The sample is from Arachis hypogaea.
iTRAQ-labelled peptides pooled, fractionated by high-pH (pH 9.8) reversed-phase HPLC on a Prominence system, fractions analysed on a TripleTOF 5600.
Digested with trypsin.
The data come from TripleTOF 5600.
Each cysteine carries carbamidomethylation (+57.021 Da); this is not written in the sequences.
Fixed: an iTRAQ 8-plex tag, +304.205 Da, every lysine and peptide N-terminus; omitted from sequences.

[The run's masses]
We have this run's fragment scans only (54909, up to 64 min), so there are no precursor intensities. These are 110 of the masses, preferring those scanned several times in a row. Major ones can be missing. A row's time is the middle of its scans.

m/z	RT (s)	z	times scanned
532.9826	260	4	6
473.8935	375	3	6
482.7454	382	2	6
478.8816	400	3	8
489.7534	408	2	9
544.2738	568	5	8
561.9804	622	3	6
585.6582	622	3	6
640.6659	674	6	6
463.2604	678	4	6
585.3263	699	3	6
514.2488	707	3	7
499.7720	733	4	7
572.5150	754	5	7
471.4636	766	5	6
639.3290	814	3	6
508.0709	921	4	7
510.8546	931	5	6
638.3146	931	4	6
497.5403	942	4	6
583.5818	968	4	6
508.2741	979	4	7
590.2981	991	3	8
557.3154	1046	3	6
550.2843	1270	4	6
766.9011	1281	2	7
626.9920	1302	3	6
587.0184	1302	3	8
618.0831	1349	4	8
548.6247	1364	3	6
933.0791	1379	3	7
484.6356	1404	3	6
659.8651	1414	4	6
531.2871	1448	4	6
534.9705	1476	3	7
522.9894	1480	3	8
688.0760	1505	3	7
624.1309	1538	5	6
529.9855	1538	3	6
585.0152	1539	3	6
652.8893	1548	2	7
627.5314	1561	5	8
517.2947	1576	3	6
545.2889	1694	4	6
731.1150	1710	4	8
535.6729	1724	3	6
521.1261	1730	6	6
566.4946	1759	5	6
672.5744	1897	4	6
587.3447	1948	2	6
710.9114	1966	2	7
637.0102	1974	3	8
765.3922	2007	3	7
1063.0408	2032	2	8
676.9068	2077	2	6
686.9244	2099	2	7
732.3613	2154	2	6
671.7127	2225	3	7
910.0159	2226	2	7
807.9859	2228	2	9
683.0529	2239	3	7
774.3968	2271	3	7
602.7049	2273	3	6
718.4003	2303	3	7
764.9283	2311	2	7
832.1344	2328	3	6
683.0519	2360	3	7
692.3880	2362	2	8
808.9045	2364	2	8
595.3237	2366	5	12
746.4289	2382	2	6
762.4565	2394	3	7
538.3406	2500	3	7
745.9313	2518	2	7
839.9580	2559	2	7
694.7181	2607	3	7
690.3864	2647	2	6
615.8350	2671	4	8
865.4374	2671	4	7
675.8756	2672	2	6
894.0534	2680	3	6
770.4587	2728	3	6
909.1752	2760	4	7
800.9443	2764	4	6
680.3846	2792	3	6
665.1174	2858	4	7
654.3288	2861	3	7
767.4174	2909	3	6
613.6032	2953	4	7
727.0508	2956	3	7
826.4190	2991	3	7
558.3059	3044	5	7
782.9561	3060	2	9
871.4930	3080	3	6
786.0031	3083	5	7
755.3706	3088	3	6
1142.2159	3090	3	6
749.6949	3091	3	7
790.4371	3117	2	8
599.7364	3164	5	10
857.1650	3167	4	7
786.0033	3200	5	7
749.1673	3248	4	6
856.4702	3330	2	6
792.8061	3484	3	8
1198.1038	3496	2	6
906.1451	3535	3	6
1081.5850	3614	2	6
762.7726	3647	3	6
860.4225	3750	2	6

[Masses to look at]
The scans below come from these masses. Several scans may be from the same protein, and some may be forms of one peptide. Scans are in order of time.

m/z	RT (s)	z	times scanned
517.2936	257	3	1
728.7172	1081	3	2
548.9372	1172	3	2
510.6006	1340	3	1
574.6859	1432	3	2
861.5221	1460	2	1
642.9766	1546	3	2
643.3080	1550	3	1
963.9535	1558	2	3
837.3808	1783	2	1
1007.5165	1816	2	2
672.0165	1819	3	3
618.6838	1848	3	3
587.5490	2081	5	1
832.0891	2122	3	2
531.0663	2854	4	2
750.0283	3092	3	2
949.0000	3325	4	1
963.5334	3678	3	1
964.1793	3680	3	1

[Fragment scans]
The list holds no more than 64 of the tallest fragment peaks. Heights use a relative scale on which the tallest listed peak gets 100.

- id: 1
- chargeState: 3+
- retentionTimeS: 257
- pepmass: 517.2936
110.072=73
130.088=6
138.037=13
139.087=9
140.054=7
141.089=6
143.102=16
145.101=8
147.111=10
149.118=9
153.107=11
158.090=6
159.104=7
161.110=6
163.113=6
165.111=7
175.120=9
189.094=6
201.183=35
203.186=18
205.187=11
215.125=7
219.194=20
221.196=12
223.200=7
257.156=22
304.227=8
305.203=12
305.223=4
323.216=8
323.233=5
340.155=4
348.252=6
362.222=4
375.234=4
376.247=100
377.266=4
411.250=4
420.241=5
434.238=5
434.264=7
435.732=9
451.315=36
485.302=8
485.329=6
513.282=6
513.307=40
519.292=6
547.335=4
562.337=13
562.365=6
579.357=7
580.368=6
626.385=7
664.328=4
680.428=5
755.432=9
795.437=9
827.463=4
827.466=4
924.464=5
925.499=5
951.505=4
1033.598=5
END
Fragment ions: 110.072 imm H, 257.156 b2^2+, 348.252 a1, 376.247 b1, 435.732 b5^2+, 451.315 y1, 485.302 a2, 513.307 b2, 519.292 y6^2+, 562.337 y2-NH3, 626.385 b3, 680.428 y3, 755.432 b4, 795.437 y4
Likeliest peptide: AHIEDTQK (prob. 0.99)

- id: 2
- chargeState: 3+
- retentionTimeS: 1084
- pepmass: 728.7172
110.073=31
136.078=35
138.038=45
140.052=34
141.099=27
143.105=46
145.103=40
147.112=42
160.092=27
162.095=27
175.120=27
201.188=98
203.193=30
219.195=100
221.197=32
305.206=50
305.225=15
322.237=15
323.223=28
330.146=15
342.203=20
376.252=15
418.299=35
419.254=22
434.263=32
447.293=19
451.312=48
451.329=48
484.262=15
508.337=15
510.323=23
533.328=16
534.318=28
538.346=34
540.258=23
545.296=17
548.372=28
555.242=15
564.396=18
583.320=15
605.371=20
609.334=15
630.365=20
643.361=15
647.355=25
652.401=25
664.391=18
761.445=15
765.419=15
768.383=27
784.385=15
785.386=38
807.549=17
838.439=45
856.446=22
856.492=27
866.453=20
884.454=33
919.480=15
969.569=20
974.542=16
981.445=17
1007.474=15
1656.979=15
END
Fragment ions: none made
Likeliest peptide: none found

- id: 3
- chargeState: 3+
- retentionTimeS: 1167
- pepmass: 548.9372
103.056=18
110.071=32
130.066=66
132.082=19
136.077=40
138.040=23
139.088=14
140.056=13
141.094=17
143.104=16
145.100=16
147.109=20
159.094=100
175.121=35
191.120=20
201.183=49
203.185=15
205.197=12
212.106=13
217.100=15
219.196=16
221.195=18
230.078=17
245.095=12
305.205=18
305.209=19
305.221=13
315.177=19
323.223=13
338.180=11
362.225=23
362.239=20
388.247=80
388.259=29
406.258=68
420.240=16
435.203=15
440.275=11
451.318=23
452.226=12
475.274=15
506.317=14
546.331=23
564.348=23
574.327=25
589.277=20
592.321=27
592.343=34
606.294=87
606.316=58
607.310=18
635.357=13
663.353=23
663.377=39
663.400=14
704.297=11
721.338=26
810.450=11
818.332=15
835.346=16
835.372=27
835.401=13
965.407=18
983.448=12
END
Fragment ions: 136.077 imm Y, 159.094 imm W, 175.121 y1, 338.180 y2, 406.258 b1, 435.203 y3-NH3, 452.226 y3, 564.348 a2, 574.327 b2-H2O, 589.277 y5-NH3, 592.343 b2, 606.294 y5, 663.377 b3, 704.297 y6-NH3, 721.338 y6, 810.450 b4, 818.332 y7-NH3, 835.372 y7, 965.407 y8-NH3
Likeliest peptide: TWAFNDGPNYR (prob. 0.99)

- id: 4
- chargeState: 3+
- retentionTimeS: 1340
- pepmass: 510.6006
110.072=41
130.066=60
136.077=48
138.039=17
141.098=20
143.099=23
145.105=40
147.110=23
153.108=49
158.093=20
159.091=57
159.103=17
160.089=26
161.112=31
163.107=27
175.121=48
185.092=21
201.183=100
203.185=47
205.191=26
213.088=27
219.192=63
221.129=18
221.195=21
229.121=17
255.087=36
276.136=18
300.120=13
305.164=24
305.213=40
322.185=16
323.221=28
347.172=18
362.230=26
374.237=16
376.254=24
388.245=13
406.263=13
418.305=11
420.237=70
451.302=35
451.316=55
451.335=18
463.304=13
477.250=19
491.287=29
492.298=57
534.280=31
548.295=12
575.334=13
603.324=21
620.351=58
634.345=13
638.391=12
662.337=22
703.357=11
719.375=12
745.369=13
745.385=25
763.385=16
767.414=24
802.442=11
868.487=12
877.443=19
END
Fragment ions: 158.093 y1-NH3, 175.121 y1, 305.164 y2-NH3, 305.213 cleaved tag, 322.185 y2, 347.172 internal-FQA, 420.237 b1, 534.280 b3, 603.324 y5-NH3, 620.351 y5, 634.345 a4, 662.337 b4, 745.385 b5-H2O, 763.385 b5, 767.414 y6
Likeliest peptide: N[Deamidated]GGQTFQAVFR (prob. 0.99)

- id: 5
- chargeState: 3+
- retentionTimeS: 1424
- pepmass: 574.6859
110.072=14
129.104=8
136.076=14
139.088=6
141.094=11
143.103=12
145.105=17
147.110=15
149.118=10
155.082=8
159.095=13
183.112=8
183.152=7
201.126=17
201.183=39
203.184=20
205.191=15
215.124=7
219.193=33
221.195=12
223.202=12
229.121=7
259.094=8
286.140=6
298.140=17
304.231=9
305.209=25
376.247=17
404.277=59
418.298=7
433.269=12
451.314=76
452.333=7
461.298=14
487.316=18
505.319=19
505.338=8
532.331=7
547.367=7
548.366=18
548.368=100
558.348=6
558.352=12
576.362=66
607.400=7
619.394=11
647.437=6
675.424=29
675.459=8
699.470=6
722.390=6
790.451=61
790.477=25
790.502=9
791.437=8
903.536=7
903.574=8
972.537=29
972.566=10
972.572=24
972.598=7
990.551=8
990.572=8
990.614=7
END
Fragment ions: 305.209 cleaved tag, 404.277 b1, 451.314 y1, 487.316 b2-H2O, 505.319 b2, 548.368 y2, 558.352 b3-H2O, 576.362 b3, 619.394 y3, 647.437 a4, 675.424 b4, 790.451 b5, 903.536 b6, 972.566 b7-H2O, 990.572 b7
Likeliest peptide: VTAVDLSLAPK (prob. 0.99)

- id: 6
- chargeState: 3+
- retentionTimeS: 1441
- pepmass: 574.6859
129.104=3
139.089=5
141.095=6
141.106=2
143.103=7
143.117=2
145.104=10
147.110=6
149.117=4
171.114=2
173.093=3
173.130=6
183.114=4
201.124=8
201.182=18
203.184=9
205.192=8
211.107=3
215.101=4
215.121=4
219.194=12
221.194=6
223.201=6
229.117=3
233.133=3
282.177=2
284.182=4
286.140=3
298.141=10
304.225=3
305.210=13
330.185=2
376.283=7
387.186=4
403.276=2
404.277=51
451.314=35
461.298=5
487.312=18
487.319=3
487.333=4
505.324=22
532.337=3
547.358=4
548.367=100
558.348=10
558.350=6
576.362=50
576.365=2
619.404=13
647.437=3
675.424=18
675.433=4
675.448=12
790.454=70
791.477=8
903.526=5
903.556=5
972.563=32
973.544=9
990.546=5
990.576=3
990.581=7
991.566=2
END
The same precursor as scan 5 and at about the same time. Shared peaks include that scan's b3, b4, b5, b6, b7, y1, y2 and y3.
Fragment ions: 173.093 internal-TA, 183.114 internal-LS-H2O, 201.124 internal-LS, 215.101 internal-VD, 229.117 internal-DL, 282.177 internal-LAP, 286.140 internal-AVD, 305.210 cleaved tag, 376.283 a1, 387.186 internal-TAVD, 404.277 b1, 451.314 y1, 487.319 b2-H2O, 505.324 b2, 548.367 y2, 558.350 b3-H2O, 576.365 b3, 619.404 y3, 647.437 a4, 675.433 b4, 790.454 b5, 903.526 b6, 972.563 b7-H2O, 990.576 b7
Likeliest peptide: VTAVDLSLAPK (prob. 0.99)

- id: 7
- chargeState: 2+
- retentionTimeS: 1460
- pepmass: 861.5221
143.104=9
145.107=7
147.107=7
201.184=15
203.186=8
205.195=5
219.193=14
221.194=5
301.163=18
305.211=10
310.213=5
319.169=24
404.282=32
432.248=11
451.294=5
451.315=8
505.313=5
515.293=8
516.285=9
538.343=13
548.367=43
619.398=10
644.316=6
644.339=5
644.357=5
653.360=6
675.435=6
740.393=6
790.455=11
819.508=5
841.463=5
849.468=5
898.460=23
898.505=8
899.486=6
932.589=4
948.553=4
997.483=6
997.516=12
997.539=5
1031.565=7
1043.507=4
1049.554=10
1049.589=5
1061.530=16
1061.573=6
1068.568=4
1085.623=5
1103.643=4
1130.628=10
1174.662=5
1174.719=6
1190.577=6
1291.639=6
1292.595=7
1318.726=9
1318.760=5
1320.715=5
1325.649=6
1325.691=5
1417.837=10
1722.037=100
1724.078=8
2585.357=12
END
Same neutral mass as scan 5, in a different charge state. Recurring here: scan 5's b1, b4, b5, y1, y2 and y3.
Fragment ions: 305.211 cleaved tag, 404.282 b1, 451.315 y1, 548.367 y2, 619.398 y3, 675.435 b4, 790.455 b5, 819.508 y5, 932.589 y6, 1085.623 b8-H2O, 1103.643 b8, 1174.719 b9, 1318.760 y10
Likeliest peptide: VTAVDLSLAPK (prob. 0.99)

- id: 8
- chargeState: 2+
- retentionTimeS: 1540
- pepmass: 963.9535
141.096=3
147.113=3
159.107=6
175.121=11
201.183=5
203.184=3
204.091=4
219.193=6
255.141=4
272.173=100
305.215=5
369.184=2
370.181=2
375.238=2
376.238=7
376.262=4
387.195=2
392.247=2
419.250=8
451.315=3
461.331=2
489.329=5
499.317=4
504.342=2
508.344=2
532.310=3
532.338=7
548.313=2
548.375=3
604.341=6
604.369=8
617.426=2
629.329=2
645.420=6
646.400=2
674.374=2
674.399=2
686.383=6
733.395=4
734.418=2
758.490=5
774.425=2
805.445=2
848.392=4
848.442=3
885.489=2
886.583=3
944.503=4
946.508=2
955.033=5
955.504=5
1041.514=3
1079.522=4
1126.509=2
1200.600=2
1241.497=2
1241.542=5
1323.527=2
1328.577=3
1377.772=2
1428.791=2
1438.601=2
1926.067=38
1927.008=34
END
Fragment ions: 175.121 y1, 255.141 y2-NH3, 272.173 y2, 369.184 y3-H2O, 387.195 y3, 461.331 a2, 489.329 b2, 604.369 b3, 686.383 y6, 733.395 b4, 848.442 b5, 1126.509 b7, 1241.542 b8, 1328.577 b9, 1438.601 y12
Likeliest peptide: ALDEDDYDSLVDPR (prob. 0.99)

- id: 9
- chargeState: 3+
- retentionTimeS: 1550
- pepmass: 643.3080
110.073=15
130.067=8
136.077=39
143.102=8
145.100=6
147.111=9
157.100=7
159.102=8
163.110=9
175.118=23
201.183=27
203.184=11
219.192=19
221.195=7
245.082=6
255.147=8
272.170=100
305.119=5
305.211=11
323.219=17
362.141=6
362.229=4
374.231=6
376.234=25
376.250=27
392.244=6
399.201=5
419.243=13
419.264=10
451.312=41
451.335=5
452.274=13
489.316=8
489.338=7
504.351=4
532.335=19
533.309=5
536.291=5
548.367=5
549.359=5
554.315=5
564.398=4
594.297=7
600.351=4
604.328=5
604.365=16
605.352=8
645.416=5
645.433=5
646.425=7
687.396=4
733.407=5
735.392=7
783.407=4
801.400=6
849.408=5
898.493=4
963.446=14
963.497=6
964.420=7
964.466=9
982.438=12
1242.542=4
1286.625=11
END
Fragment ions: 136.077 imm Y, 175.118 y1, 255.147 y2-NH3, 272.170 y2, 305.211 cleaved tag, 376.250 b1, 489.338 b2, 604.365 b3, 733.407 b4, 783.407 y7-H2O, 801.400 y7, 963.446 b6, 964.466 y8
Likeliest peptide: ALDEDDYDSLVDPR isolated at M+1 (prob. 0.99)

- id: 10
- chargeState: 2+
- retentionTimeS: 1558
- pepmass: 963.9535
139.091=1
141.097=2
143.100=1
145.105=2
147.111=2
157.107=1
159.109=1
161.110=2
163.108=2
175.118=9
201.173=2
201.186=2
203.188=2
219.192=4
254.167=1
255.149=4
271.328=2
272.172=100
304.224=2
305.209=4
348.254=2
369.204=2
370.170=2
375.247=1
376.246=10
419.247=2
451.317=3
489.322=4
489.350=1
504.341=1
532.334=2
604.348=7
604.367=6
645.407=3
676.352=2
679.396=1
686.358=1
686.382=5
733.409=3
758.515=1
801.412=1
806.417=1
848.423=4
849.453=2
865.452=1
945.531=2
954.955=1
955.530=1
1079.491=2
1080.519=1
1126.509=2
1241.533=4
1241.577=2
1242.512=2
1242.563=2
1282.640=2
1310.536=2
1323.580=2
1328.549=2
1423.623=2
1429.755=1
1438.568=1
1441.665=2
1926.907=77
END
The same precursor as scan 8 and at about the same time. Recurring here: that scan's b3, b4, b5, b7, b8, y1, y2 and y6.
Fragment ions: 157.107 y1-H2O, 175.118 y1, 255.149 y2-NH3, 272.172 y2, 348.254 a1, 370.170 y3-NH3, 376.246 b1, 604.367 b3, 686.382 y6, 733.409 b4, 801.412 y7, 848.423 b5, 954.955 precursor-H2O^2+, 1079.491 y9, 1126.509 b7, 1241.533 b8, 1323.580 y11, 1441.665 b10
Likeliest peptide: ALDEDDYDSLVDPR (prob. 0.99)

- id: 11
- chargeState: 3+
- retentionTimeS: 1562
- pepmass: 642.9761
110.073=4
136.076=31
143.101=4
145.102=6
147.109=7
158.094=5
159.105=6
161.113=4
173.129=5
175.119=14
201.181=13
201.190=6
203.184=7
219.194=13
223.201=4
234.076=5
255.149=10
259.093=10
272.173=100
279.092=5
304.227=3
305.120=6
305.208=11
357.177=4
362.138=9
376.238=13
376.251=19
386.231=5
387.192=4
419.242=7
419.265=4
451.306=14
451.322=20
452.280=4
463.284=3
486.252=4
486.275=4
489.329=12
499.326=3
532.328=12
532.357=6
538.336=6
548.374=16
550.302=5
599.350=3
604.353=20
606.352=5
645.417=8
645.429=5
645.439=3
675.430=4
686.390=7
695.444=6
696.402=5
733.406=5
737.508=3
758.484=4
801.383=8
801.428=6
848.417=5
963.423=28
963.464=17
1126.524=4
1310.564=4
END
Same neutral mass as scan 8, in a different charge state and at about the same time. The peaks in common include scan 8's b2, b4, b7, y1, y2, y3 and y6.
Fragment ions: 136.076 imm Y, 158.094 y1-NH3, 175.119 y1, 255.149 y2-NH3, 272.173 y2, 376.251 b1, 387.192 y3, 486.275 y4, 489.329 b2, 599.350 y5, 604.353 b3, 686.390 y6, 733.406 b4, 848.417 b5, 963.464 b6, 1126.524 b7, 1310.564 b9-H2O
Likeliest peptide: ALDEDDYDSLVDPR (prob. 0.99)

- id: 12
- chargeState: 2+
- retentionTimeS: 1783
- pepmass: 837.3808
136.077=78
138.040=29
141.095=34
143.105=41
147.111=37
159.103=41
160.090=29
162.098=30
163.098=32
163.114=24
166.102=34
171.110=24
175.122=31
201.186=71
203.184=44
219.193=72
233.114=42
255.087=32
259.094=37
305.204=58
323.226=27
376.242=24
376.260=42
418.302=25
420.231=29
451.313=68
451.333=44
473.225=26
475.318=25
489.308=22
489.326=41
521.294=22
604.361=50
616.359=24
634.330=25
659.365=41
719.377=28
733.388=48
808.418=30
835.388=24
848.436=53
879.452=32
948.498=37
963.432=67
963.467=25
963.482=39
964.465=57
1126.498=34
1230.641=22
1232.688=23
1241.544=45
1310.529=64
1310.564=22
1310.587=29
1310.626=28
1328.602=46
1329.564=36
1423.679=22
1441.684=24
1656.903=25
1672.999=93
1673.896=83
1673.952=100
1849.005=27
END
Relative to scan 8, the neutral mass is about 253.15 Da lighter. Shared peaks include that scan's b2, b3, b5, b7, b8 and b9.
Fragment ions: 136.077 imm Y, 233.114 y2, 376.242 b1, 489.326 b2, 604.361 b3, 848.436 b5, 963.467 b6, 1126.498 b7, 1241.544 b8, 1310.564 b9-H2O, 1328.602 b9, 1423.679 b10-H2O, 1441.684 b10
Likeliest peptide: ALDEDDYDSLVD (prob. 0.99)

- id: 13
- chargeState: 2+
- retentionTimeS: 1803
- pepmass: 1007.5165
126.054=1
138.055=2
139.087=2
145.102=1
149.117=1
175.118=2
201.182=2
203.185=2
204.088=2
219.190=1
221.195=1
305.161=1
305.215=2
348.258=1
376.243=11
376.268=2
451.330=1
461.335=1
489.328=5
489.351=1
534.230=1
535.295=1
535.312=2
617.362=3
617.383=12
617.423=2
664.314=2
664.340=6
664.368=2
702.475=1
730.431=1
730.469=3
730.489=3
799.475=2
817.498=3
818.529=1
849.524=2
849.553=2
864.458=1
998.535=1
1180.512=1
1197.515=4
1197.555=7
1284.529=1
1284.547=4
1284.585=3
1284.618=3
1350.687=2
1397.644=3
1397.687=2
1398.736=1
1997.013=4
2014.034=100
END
Fragment ions: 175.118 y1, 305.161 y2-NH3, 348.258 a1, 376.243 b1, 461.335 a2, 489.328 b2, 535.295 y4, 617.383 b3, 664.340 y5, 702.475 a4, 730.469 b4, 817.498 b5, 998.535 precursor-H2O^2+, 1180.512 y10-NH3, 1197.555 y10, 1284.585 y11, 1350.687 b10, 1397.687 y12, 2014.034 precursor
Likeliest peptide: ALQISPGTYDENVFR (prob. 0.99)

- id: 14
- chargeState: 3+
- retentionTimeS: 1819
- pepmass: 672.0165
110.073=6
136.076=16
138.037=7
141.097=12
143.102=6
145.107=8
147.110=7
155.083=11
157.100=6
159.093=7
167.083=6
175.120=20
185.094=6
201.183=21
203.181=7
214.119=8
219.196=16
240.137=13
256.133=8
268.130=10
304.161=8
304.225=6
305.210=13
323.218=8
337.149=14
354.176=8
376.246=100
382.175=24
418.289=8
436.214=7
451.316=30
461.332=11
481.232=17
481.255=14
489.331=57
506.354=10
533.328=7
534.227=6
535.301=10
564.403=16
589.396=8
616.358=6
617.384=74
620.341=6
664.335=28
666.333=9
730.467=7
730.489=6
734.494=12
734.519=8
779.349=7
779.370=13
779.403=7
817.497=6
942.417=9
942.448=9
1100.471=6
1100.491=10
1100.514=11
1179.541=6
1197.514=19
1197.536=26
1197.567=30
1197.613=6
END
The same neutral mass as scan 13, at another charge and at about the same time. The peaks in common include scan 13's b2, b3, b4, b5, y1, y4, y5 and y10.
Fragment ions: 136.076 imm Y, 175.120 y1, 305.210 cleaved tag, 376.246 b1, 461.332 a2, 489.331 b2, 535.301 y4, 589.396 a3, 617.384 b3, 664.335 y5, 666.333 precursor-NH3^3+, 730.467 b4, 779.370 y6, 817.497 b5, 942.417 y7, 1100.491 y9, 1179.541 y10-H2O, 1197.567 y10
Likeliest peptide: ALQISPGTYDENVFR (prob. 0.99)

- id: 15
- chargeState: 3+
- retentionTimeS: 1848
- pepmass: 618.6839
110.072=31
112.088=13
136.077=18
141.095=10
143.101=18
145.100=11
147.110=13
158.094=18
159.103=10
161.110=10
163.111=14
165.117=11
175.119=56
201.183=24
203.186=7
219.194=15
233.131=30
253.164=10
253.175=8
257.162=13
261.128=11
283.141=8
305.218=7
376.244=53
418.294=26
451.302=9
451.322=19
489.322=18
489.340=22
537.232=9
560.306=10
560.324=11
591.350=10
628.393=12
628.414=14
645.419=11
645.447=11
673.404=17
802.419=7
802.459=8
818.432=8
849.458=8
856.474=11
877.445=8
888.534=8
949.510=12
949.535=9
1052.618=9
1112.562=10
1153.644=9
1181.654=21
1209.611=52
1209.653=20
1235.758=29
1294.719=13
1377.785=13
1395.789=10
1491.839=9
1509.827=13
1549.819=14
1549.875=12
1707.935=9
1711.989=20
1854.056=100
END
Fragment ions: 112.088 imm R-NH3, 136.077 imm Y, 158.094 y1-NH3, 175.119 y1, 257.162 y2-NH3, 376.244 b1, 489.340 b2, 537.232 internal-PYFE, 560.324 y5, 628.414 b3-NH3, 645.447 b3, 673.404 y6, 888.534 b5-NH3, 949.510 y8, 1052.618 b6, 1112.562 y9, 1181.654 b7, 1209.611 y10, 1377.785 b9-H2O, 1395.789 b9, 1491.839 b10-H2O, 1509.827 b10, 1854.056 precursor
Likeliest peptide: ALRPYFELTNAVR (prob. 0.99)

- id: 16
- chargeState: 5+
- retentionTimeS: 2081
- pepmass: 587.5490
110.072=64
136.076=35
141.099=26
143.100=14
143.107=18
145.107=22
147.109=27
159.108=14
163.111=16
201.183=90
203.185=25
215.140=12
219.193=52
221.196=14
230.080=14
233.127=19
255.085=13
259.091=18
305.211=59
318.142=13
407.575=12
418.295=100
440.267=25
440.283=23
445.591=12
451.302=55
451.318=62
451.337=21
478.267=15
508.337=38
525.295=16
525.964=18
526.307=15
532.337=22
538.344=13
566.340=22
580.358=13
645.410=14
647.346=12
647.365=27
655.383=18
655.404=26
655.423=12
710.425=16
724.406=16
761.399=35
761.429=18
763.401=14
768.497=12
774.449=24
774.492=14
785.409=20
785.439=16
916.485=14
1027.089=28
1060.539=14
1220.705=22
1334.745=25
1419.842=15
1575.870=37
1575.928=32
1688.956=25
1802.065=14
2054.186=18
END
Fragment ions: 110.072 imm H, 305.211 cleaved tag, 407.575 b5^3+, 445.591 b6^3+, 451.318 y1, 508.337 y2, 525.964 b8^3+, 655.404 y3, 768.497 y4, 1027.089 b12^2+, 1220.705 b5, 1334.745 b6, 1575.928 b8, 1688.956 b9, 1802.065 b10
Likeliest peptide: RKPDDNLQLLHNILFGK (prob. 0.99)

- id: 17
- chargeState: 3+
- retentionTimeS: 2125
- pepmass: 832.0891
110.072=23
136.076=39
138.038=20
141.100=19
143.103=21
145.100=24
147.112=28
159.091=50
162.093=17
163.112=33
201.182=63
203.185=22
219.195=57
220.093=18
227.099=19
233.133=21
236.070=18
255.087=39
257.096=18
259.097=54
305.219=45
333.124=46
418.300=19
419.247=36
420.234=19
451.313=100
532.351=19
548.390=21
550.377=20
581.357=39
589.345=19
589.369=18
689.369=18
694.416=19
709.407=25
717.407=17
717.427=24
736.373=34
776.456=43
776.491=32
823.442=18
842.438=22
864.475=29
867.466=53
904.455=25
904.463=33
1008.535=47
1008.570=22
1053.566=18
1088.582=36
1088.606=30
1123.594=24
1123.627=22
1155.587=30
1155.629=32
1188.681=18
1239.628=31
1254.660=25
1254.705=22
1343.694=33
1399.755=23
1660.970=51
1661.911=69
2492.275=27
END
Fragment ions: 159.091 imm W, 451.313 y1, 589.369 b3, 709.407 y3, 717.427 b4, 823.442 y4, 864.475 b5, 1008.535 b7, 1155.629 b8, 1239.628 y7, 1254.660 b9
Likeliest peptide: NIGQFSGFVWTENEEK isolated at M+1 (prob. 0.99)

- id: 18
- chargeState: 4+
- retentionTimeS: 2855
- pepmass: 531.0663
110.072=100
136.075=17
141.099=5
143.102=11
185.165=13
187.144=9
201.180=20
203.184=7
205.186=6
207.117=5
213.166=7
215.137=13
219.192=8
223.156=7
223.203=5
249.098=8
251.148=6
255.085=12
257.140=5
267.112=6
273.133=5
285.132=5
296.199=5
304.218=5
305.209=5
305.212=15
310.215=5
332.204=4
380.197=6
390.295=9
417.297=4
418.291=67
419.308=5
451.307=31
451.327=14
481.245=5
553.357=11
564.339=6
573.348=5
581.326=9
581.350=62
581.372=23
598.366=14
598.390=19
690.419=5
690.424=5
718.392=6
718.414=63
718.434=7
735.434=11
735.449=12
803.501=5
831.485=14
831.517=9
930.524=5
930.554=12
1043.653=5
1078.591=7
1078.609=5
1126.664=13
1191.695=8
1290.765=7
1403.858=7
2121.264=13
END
Fragment ions: 110.072 imm H, 136.075 imm Y, 187.144 internal-IT-CO, 215.137 internal-IT, 223.156 internal-HL-CO, 251.148 internal-HL, 257.140 internal-HF-CO, 285.132 internal-HF, 305.209 cleaved tag, 390.295 a1, 418.291 b1, 451.307 y1, 553.357 a2, 581.350 b2, 598.390 y2, 690.424 a3, 718.414 b3, 735.449 y3, 803.501 a4, 831.517 b4, 930.554 b5, 1043.653 b6, 1078.609 y6, 1126.664 b7-H2O, 1191.695 y7, 1290.765 y8, 1403.858 y9, 2121.264 precursor
Likeliest peptide: LYHLVITLEHFK (prob. 0.99)

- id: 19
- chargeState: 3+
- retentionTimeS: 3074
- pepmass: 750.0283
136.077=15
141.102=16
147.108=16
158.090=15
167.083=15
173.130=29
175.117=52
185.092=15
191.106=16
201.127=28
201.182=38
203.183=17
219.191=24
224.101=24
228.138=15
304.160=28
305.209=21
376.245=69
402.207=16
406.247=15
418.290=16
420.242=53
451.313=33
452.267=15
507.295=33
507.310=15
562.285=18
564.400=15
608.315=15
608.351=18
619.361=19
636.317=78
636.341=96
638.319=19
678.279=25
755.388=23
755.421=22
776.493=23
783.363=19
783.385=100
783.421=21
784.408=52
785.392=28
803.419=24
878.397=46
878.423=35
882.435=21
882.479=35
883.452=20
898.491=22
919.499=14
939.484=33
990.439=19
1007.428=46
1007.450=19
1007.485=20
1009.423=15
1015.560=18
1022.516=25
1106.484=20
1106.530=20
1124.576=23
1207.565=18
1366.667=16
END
Fragment ions: 158.090 y1-NH3, 175.117 y1, 304.160 y2, 376.245 b1, 507.295 b2, 636.341 b3, 678.279 y5, 878.397 y7, 882.479 b5, 939.484 b6, 990.439 y8-NH3, 1007.450 y8, 1022.516 b7-H2O, 1106.530 y9, 1207.565 y10
Likeliest peptide: AMEFVGTTVESLNMEER isolated at M+1 (prob. 0.90)

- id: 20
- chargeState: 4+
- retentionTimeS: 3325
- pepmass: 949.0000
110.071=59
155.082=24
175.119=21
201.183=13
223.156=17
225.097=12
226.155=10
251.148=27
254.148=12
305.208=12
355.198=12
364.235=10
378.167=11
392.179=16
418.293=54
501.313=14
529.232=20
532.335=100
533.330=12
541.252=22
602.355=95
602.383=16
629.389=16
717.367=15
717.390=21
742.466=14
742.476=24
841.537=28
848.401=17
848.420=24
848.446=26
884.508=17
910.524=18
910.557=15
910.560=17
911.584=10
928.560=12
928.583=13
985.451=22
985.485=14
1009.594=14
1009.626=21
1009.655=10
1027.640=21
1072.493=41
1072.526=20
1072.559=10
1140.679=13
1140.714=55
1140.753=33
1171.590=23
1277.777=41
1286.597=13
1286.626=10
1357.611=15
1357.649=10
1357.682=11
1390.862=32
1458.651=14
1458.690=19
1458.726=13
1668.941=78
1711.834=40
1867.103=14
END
Fragment ions: 110.071 imm H, 155.082 internal-PG, 175.119 y1, 223.156 internal-LH-CO, 225.097 internal-SH, 251.148 internal-LH, 254.148 internal-PGV, 355.198 internal-TPGV, 364.235 internal-LHL, 378.167 internal-YDV, 392.179 internal-LYD, 418.293 b1, 501.313 y5, 532.335 b2, 602.355 y6, 629.389 b3, 717.390 y7, 742.476 b4, 841.537 b5, 848.420 y8, 884.508 b13^2+, 910.560 b6-H2O, 928.583 b6, 985.485 y9, 1009.626 b7-H2O, 1027.640 b7, 1072.526 y10, 1140.714 b8, 1171.590 y11, 1277.777 b9, 1286.626 y12, 1357.649 y13, 1390.862 b10, 1458.690 y14, 1668.941 b12, 1711.834 y17, 1867.103 b14
Likeliest peptide: INPLVSVLHLYDVVNTPGVTADVSHMDTGAVVR (prob. 0.99)

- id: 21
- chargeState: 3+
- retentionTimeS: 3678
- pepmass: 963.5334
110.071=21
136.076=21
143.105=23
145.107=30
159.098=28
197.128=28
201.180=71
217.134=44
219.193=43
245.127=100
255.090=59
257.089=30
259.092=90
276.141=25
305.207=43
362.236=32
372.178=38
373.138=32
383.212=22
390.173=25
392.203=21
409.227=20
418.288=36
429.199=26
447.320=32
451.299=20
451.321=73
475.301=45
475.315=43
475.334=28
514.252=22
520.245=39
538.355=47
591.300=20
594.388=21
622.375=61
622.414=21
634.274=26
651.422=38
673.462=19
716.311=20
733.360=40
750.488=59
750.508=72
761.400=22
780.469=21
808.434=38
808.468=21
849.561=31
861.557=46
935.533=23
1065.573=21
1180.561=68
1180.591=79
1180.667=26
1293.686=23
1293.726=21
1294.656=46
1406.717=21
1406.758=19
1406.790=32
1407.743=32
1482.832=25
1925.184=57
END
Fragment ions: 362.236 b1, 373.138 internal-QED, 447.320 a2, 451.321 y1, 475.315 b2, 538.355 y2, 594.388 a3, 622.375 b3, 651.422 y3, 750.508 y4, 780.469 a4, 808.468 b4, 849.561 y5, 1065.573 b6, 1180.591 b7, 1293.686 b8, 1406.758 b9
Likeliest peptide: GIFWQEDIIPFFQNVVLSK (prob. 0.99)

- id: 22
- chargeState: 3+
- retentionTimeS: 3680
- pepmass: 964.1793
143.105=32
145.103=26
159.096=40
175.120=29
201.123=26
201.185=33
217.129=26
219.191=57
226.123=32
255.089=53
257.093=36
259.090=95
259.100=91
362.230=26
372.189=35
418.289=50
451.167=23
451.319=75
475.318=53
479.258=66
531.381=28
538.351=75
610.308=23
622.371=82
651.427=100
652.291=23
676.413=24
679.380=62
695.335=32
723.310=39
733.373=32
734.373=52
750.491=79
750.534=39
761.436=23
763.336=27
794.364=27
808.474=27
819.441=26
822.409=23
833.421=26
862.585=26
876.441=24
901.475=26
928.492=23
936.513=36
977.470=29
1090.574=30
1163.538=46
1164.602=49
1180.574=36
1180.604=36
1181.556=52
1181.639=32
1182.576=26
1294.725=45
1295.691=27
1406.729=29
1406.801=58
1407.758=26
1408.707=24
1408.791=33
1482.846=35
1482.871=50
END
Fragment ions: 362.230 b1, 451.319 y1, 475.318 b2, 538.351 y2, 651.427 y3, 750.491 y4, 808.474 b4, 936.513 b5, 1180.604 b7
Likeliest peptide: GIFWQEDIIPFFQN[Deamidated]VVLSK isolated at M+1 (prob. 0.45); alternatively GIFWQEDIIPFFQ[Deamidated]N[Deamidated]VVLSK (prob. 0.20); alternatively GIFWQEDIIPFFQ[Deamidated]NVVLSK isolated at M+1 (prob. 0.10)
The extra dalton could be deamidation or an isotope peak.

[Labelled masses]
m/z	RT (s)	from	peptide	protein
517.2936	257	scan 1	AHIEDTQK	mannan endo-1,4-beta-mannosidase (A0A444YJ38)
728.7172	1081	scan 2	unknown	-
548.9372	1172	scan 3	TWAFNDGPNYR	mannan endo-1,4-beta-mannosidase (A0A444YJ38)
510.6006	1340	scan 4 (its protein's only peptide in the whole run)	N[Deamidated]GGQTFQAVFR	tRNA (guanine-N(7)-)-methyltransferase (A0A445B4B0) (rests on one peptide)
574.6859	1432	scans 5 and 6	VTAVDLSLAPK	Glutathione S-transferase (A0A444XU46)
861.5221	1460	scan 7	VTAVDLSLAPK	Glutathione S-transferase (A0A444XU46)
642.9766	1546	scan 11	ALDEDDYDSLVDPR	non-specific serine/threonine protein kinase (A0A445D2P2)
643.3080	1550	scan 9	ALDEDDYDSLVDPR isolated at M+1	non-specific serine/threonine protein kinase (A0A445D2P2)
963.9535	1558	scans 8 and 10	ALDEDDYDSLVDPR	non-specific serine/threonine protein kinase (A0A445D2P2)
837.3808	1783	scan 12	ALDEDDYDSLVD	non-specific serine/threonine protein kinase (A0A445D2P2)
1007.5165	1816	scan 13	ALQISPGTYDENVFR	mannan endo-1,4-beta-mannosidase (A0A444YJ38)
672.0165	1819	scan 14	ALQISPGTYDENVFR	mannan endo-1,4-beta-mannosidase (A0A444YJ38)
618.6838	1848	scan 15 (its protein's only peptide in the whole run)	ALRPYFELTNAVR	PCI domain-containing protein (A0A445CCK0) (rests on one peptide)
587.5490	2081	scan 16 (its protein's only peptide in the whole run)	RKPDDNLQLLHNILFGK	DEK-C domain-containing protein (A0A444XWG3) (rests on one peptide)
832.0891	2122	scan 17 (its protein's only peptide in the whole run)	NIGQFSGFVWTENEEK isolated at M+1	DEK-C domain-containing protein (A0A444XWG3) (rests on one peptide)
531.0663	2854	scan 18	LYHLVITLEHFK	Glutathione S-transferase (A0A444XU46)
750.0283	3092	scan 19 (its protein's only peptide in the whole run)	AMEFVGTTVESLNMEER isolated at M+1	Aconitase/3-isopropylmalate dehydratase large subunit alpha/beta/alpha domain-containing protein (A0A445C252) (rests on one peptide)
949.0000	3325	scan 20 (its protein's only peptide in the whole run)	INPLVSVLHLYDVVNTPGVTADVSHMDTGAVVR	Malate dehydrogenase (A0A445DRP9) (rests on one peptide)
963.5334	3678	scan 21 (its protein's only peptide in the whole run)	GIFWQEDIIPFFQNVVLSK	UDP-arabinopyranose mutase (A0A445DB36) (rests on one peptide)
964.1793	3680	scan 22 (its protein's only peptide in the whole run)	GIFWQEDIIPFFQN[Deamidated]VVLSK isolated at M+1 (only a guess)	UDP-arabinopyranose mutase (A0A445DB36), if the peptide is right (rests on one peptide)

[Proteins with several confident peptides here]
- Scans 1, 3, 13 and 14: 3 peptides of mannan endo-1,4-beta-mannosidase (Ahy_B06g080843, A0A444YJ38). These scans cover residues 100-125 and 317-324 of its 415 residues.
- Scans 5, 6, 7 and 18: 2 peptides of Glutathione S-transferase (Ahy_B09g099553, A0A444XU46). These scans cover residues 146-168 of its 212 residues.
- Scans 8, 9, 10, 11 and 12: 2 peptides of non-specific serine/threonine protein kinase (Ahy_A05g023165, A0A445D2P2). These scans cover residues 522-535 of its 671 residues.
- Scans 16 and 17: 2 peptides of DEK-C domain-containing protein (Ahy_B08g089021, A0A444XWG3). These scans cover residues 228-244 and 255-270 of its 613 residues.